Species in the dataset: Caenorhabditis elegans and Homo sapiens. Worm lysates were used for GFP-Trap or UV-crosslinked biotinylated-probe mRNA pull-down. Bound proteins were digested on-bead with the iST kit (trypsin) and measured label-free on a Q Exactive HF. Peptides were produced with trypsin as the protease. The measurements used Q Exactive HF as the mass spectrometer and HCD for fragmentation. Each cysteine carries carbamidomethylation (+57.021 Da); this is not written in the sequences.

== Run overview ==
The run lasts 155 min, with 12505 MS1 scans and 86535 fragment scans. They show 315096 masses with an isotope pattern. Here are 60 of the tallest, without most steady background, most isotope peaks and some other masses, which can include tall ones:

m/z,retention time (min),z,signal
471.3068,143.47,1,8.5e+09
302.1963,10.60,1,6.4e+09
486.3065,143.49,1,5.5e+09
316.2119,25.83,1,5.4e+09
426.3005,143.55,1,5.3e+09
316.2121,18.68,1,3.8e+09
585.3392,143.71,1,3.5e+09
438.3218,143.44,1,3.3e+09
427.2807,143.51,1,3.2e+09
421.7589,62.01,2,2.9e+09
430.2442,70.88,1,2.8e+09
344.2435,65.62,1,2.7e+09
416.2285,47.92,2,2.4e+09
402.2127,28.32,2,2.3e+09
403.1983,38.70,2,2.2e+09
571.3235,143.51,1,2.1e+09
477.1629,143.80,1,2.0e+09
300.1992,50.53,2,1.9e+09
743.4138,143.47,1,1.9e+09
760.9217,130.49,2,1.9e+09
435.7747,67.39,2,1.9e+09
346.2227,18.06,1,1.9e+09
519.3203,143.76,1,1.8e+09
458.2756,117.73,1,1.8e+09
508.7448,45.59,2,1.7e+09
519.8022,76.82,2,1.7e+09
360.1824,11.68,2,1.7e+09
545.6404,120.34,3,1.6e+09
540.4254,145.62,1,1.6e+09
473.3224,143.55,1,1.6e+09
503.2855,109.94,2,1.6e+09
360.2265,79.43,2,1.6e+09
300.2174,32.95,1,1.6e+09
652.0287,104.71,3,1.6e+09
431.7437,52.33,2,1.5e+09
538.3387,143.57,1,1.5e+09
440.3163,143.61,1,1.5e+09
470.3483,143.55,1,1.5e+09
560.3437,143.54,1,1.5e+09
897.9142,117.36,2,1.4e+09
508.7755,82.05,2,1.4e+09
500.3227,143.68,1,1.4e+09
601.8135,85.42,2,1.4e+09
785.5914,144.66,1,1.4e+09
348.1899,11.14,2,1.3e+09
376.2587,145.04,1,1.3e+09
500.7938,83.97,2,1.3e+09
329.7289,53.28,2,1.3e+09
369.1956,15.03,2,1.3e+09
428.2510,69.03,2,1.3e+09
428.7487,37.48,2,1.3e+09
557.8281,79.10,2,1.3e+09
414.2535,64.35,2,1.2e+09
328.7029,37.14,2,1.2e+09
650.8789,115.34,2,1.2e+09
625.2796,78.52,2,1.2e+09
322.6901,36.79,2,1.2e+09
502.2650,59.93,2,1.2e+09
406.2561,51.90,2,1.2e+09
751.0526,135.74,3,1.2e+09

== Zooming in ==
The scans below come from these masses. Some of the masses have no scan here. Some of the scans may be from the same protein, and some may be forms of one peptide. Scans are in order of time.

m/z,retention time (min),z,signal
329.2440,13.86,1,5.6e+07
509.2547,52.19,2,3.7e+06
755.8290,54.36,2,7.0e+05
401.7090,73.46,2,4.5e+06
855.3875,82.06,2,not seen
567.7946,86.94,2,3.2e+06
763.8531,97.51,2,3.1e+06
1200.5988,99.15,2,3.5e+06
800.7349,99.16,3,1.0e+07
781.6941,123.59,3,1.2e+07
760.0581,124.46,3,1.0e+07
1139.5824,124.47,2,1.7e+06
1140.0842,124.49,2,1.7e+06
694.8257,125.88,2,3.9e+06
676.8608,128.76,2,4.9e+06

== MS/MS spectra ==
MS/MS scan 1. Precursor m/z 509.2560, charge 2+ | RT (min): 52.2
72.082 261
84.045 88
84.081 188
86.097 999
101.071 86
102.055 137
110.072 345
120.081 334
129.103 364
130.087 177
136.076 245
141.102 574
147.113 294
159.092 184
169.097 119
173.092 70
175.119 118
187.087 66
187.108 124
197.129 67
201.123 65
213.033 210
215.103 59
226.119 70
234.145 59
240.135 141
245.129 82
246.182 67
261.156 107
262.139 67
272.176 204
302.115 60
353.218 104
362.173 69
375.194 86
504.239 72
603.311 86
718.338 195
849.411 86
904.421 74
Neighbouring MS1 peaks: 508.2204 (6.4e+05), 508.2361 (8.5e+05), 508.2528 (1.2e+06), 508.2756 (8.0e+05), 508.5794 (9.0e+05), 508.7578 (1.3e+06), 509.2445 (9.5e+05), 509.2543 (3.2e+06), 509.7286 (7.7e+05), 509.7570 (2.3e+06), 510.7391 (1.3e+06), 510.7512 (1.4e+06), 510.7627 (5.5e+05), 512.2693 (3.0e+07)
Proposed peptide: IWDVENNK
P(correct): 99%
Other possibilities: nothing close
Protein: Target of rapamycin complex subunit lst8 (mlst-8, P91040)
Fragment matches:
72.082 imm V
84.045 imm E-18
84.081 imm K-17
86.097 imm L/I
102.055 imm E
129.103 y1-18
130.087 y1-17
147.113 y1
159.092 imm W
187.108 internal DV-28
215.103 internal DV
261.156 y2
272.176 a2
302.115 internal WD
504.239 y4
603.311 y5
718.338 y6
904.421 y7

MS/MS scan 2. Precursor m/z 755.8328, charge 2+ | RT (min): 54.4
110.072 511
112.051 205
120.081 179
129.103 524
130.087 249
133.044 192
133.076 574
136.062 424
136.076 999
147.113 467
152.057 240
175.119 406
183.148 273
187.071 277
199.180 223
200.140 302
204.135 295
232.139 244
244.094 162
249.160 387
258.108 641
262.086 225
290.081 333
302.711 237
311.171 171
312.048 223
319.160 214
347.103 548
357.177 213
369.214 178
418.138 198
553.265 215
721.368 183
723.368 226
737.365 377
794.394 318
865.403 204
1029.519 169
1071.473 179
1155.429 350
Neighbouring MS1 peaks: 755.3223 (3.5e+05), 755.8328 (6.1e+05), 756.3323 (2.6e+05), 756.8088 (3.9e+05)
Proposed peptide: CEGALDTINQDM[Oxidation]K
P(correct): 60%
Other possibilities: nothing close
Protein: Synaptosomal-associated protein (ric-4, A5PEW5), if the peptide is right
Fragment matches:
129.103 y1-18
130.087 y1-17
133.044 a1
147.113 y1
262.086 a2
290.081 b2
347.103 b3
418.138 b4
865.403 y7
1029.519 y9-64

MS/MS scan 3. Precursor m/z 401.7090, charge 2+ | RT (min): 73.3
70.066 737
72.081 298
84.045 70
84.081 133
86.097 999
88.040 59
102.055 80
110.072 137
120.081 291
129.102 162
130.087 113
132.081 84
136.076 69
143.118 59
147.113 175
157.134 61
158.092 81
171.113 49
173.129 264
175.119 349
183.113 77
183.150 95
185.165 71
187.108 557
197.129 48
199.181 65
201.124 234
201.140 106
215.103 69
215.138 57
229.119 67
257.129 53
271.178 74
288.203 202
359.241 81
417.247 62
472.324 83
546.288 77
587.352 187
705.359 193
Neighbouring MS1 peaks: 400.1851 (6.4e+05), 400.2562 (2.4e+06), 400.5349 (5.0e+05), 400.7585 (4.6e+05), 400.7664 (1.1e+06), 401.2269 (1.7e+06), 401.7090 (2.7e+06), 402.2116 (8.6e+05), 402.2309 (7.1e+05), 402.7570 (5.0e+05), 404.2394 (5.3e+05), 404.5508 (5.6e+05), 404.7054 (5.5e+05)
Proposed peptide: no peptide assigned

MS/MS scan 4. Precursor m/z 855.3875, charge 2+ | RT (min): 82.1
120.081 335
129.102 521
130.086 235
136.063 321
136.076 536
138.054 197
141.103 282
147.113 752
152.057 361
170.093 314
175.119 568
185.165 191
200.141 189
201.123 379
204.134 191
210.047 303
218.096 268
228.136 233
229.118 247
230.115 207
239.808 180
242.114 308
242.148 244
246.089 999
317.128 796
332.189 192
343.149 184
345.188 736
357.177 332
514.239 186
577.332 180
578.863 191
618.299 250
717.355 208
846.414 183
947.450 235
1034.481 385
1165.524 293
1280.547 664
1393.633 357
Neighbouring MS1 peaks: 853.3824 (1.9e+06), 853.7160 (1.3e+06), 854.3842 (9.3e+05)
Proposed peptide: NMAIDMSTEVSNQNR
P(correct): 99%
Other possibilities: nothing close
Protein: Synaptosomal-associated protein (ric-4, A5PEW5)
Fragment matches:
175.119 y1
218.096 a2
246.089 b2
317.128 b3
514.239 y4-17
618.299 y5
717.355 y6
846.414 y7
947.450 y8
1034.481 y9
1165.524 y10
1280.547 y11
1393.633 y12

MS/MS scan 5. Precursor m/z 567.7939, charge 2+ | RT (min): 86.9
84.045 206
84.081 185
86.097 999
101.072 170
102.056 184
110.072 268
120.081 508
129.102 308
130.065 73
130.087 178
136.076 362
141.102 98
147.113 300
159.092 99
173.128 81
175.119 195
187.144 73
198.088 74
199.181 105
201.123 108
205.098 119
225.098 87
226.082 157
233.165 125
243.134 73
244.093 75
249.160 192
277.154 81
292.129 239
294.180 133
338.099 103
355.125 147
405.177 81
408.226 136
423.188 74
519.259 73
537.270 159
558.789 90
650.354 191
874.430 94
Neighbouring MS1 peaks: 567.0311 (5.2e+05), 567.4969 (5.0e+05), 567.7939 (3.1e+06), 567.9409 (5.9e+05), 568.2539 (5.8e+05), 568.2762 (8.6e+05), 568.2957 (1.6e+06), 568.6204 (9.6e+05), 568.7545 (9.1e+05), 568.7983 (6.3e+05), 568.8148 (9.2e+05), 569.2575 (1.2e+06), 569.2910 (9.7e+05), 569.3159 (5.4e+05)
Proposed peptide: QNELLENFK
P(correct): 99%
Other possibilities: nothing close
Protein: Cation efflux protein cytoplasmic domain-containing protein (CELE_R02F11.3, Q5ZR77)
Fragment matches:
84.045 imm E-18
84.081 imm K-17
86.097 imm L/I
101.072 a1
102.056 imm E
120.081 imm F
129.102 y1-18
130.087 y1-17
147.113 y1
225.098 b2-18
226.082 b2-17
243.134 internal EL
244.093 internal NE
277.154 y2-17
294.180 y2
355.125 b3-17
408.226 y3
519.259 y4-18
537.270 y4
558.789 precursor-18^2
650.354 y5

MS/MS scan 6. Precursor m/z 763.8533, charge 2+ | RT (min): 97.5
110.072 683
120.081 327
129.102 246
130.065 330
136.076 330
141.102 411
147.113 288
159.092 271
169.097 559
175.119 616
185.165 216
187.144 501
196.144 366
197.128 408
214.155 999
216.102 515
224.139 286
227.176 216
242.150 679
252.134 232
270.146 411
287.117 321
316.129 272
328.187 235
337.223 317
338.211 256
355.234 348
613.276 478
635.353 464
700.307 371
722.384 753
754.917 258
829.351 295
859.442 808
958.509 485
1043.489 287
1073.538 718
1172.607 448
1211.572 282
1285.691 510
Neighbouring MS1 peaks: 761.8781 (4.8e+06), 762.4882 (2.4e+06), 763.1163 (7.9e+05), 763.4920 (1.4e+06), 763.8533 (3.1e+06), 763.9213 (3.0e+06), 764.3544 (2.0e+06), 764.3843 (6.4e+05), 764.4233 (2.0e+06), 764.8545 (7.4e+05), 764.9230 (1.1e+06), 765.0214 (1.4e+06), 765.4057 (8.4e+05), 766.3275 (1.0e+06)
Proposed peptide: WEPATIESPQTHM
P(correct): 99%
Other possibilities: nothing close
Protein: Carboxylesterase type B domain-containing protein (cest-25, Q9BL43)
Fragment matches:
110.072 imm H
159.092 imm W
287.117 y2
316.129 b2
613.276 y5
700.307 y6
829.351 y7
1043.489 y9
1211.572 y11

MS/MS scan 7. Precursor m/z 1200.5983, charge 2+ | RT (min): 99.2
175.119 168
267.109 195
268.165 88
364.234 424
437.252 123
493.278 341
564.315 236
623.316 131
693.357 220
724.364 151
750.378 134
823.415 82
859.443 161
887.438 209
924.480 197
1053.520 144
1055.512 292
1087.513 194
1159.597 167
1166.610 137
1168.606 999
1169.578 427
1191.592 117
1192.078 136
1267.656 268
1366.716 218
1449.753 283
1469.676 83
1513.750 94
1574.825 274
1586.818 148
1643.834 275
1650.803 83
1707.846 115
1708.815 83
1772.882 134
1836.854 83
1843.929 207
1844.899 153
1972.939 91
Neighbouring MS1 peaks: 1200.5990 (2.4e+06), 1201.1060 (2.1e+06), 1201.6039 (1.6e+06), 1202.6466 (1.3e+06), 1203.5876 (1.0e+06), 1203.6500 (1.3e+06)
Proposed peptide: ILHEAEGHM[Oxidation]VTLETVTGEVYR
P(correct): 99%
Other possibilities: nothing close
Protein: Small nuclear ribonucleoprotein Sm D3 (snr-1, Q17348)
Fragment matches:
175.119 y1
267.109 internal HE
364.234 b3
437.252 y3
493.278 b4
564.315 b5
623.316 y5
693.357 b6
724.364 y6
750.378 b7
859.443 a8
887.438 b8
924.480 y8
1053.520 y9
1055.512 y19-64^2
1087.513 y19^2
1166.610 y10
1168.606 precursor-64^2
1191.592 precursor-18^2
1192.078 precursor-17^2
1267.656 y11
1366.716 y12
1449.753 y13-64
1513.750 y13
1586.818 y14-64
1643.834 y15-64
1650.803 y14
1707.846 y15
1772.882 y16-64
1843.929 y17-64

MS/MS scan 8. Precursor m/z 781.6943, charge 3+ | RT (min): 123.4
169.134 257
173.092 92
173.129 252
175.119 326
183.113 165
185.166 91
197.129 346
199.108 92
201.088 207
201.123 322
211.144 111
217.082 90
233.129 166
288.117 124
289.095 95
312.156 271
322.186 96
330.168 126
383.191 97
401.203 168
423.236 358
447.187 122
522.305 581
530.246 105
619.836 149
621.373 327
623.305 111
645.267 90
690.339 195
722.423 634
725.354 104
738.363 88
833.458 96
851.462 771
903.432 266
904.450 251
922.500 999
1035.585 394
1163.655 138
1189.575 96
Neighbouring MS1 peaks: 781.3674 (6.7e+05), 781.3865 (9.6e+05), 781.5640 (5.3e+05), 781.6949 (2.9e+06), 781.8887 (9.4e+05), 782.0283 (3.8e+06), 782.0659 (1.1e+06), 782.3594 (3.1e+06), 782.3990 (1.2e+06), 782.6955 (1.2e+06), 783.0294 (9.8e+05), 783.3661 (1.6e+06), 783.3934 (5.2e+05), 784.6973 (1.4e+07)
Proposed peptide: LSEAEDNM[Oxidation]NCQLAETVVTFR
P(correct): 99%
Other possibilities: nothing close
Protein: Small nuclear ribonucleoprotein Sm D3 (snr-1, Q17348)
Fragment matches:
173.092 internal EA-28
173.129 a2
175.119 y1
183.113 b2-18
201.088 internal EA
201.123 b2
217.082 internal SE
288.117 internal SEA
289.095 internal CQ
312.156 b3-18
322.186 y2
330.168 b3
383.191 b4-18
401.203 b4
423.236 y3
522.305 y4
530.246 b5
621.373 y5
645.267 b6
722.423 y6
833.458 y7-18
851.462 y7
922.500 y8
1035.585 y9

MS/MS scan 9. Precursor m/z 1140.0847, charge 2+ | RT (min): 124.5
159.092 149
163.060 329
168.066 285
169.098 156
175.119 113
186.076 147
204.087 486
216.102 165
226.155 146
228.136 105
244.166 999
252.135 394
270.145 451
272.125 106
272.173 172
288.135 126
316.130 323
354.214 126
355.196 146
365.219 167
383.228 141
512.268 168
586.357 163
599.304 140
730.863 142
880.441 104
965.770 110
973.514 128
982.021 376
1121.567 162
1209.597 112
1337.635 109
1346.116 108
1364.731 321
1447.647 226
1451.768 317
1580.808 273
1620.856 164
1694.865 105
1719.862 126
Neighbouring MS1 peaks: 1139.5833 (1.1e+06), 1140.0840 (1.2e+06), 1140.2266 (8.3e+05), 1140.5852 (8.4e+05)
Proposed peptide: WEPATIESPQTHMALTLQPK via the M+1 peak
P(correct): 90%
Other possibilities: nothing close
Protein: Carboxylesterase type B domain-containing protein (cest-25, Q9BL43)
Fragment matches:
159.092 imm W
226.155 y2-18
244.166 y2
252.135 internal PAT-18
270.145 internal PAT
288.135 a2
316.130 b2
354.214 y3-18
355.196 y3-17
383.228 internal PATI
512.268 internal PATIE
586.357 y5
599.304 internal PATIES
973.514 y18-17^2
982.021 y18^2
1364.731 y12
1451.768 y13
1580.808 y14

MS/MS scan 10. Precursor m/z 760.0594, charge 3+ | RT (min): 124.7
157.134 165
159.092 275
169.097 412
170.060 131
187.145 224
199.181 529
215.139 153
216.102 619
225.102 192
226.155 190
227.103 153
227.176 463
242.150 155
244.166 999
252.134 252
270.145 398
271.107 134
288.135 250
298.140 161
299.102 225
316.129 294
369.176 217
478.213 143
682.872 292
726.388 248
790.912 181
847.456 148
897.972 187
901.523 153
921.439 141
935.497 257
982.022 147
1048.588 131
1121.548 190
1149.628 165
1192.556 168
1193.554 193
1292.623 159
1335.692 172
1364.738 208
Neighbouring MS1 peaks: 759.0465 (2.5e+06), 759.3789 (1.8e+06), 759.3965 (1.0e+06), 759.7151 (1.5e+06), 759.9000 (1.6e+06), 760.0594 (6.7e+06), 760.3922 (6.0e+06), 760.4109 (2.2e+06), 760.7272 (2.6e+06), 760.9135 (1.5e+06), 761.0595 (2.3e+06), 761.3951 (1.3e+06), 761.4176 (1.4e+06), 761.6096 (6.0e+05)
Proposed peptide: WEPATIESPQTHMALTLQPK
P(correct): 90%
Other possibilities: nothing close
Protein: Carboxylesterase type B domain-containing protein (cest-25, Q9BL43)
Fragment matches:
159.092 imm W
226.155 y2-18
244.166 y2
252.134 internal PAT-18
270.145 internal PAT
288.135 a2
298.140 internal EPA
316.129 b2
682.872 y12^2
726.388 y13^2
790.912 y14^2
847.456 y15^2
897.972 y16^2
901.523 y8
982.022 y18^2
1364.738 y12

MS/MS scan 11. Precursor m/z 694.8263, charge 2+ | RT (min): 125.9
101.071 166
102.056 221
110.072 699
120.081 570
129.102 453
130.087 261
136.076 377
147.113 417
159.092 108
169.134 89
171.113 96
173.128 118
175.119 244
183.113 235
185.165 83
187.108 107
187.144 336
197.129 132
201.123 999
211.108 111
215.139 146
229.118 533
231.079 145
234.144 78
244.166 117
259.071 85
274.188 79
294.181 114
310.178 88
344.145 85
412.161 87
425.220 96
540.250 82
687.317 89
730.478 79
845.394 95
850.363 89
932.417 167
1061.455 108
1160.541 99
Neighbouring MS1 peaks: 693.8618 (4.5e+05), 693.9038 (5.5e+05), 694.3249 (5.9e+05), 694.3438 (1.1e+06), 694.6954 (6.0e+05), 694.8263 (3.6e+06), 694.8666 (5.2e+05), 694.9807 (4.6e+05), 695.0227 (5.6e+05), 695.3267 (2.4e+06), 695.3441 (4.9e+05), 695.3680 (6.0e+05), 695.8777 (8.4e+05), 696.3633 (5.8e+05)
Proposed peptide: EVVESSAFDMFK
P(correct): 99%
Other possibilities: nothing close
Protein: Target of rapamycin complex subunit lst8 (mlst-8, P91040)
Fragment matches:
102.056 a1
120.081 imm F
129.102 y1-18
130.087 y1-17
147.113 y1
201.123 a2
211.108 b2-18
229.118 b2
294.181 y2
310.178 b3-18
425.220 y3
540.250 y4
687.317 y5
845.394 y7
932.417 y8
1061.455 y9
1160.541 y10

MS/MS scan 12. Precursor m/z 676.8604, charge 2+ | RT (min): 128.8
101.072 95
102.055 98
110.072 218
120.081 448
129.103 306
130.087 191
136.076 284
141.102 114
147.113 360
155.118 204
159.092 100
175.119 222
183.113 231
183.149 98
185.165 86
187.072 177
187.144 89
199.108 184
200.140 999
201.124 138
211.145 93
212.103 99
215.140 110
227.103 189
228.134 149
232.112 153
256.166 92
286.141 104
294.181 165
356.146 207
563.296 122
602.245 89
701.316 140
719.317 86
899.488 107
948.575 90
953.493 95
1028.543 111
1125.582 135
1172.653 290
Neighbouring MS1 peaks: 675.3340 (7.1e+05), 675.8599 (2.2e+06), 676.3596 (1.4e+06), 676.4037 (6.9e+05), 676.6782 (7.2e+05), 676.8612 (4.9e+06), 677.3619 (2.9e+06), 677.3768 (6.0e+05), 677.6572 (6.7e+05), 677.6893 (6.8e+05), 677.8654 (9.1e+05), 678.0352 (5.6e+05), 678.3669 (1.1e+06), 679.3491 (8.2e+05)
Proposed peptide: NIPEEYTVIFK
P(correct): 99%
Other possibilities: nothing close
Protein: Phosphatidylinositol 3-kinase catalytic subunit type 3 (vps-34, Q9TXI7)
Fragment matches:
102.055 imm E
120.081 imm F
129.103 y1-18
130.087 y1-17
136.076 imm Y
147.113 y1
183.113 internal TV-18
183.149 internal IP-28
199.108 internal PE-28
200.140 a2
201.124 internal TV
211.145 internal IP
227.103 internal PE
228.134 b2
294.181 y2
356.146 internal PEE
563.296 y9^2
899.488 y7
1125.582 y9

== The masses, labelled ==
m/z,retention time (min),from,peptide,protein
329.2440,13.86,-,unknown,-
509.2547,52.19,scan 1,IWDVENNK,mlst-8
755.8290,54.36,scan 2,CEGALDTINQDM[Oxidation]K (uncertain),"ric-4, if the peptide is right"
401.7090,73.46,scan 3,unknown,-
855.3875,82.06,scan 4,NMAIDMSTEVSNQNR,ric-4
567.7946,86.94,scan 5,QNELLENFK,Cation efflux protein cytoplasmic domain-containing protein (Q5ZR77)
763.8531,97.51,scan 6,WEPATIESPQTHM,cest-25
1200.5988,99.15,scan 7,ILHEAEGHM[Oxidation]VTLETVTGEVYR,snr-1
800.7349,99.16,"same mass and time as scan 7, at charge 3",ILHEAEGHM[Oxidation]VTLETVTGEVYR,snr-1
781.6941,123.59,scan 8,LSEAEDNM[Oxidation]NCQLAETVVTFR,snr-1
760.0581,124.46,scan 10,WEPATIESPQTHMALTLQPK,cest-25
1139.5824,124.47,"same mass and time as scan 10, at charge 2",WEPATIESPQTHMALTLQPK,cest-25
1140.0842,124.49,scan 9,WEPATIESPQTHMALTLQPK via the M+1 peak,cest-25
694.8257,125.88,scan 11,EVVESSAFDMFK,mlst-8
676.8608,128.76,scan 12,NIPEEYTVIFK,vps-34

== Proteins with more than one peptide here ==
- Scans 1 and 11: 2 peptides of Target of rapamycin complex subunit lst8 (mlst-8, P91040). These scans cover residues 245-256 and 351-358 of its 382 residues.
- Scans 6, 9 and 10: 2 peptides of Carboxylesterase type B domain-containing protein (cest-25, Q9BL43). These scans cover residues 505-524 of its 550 residues.
- Scans 7 and 8: 2 peptides of Small nuclear ribonucleoprotein Sm D3 (snr-1, Q17348). These scans cover residues 10-30 and 33-52 of its 136 residues.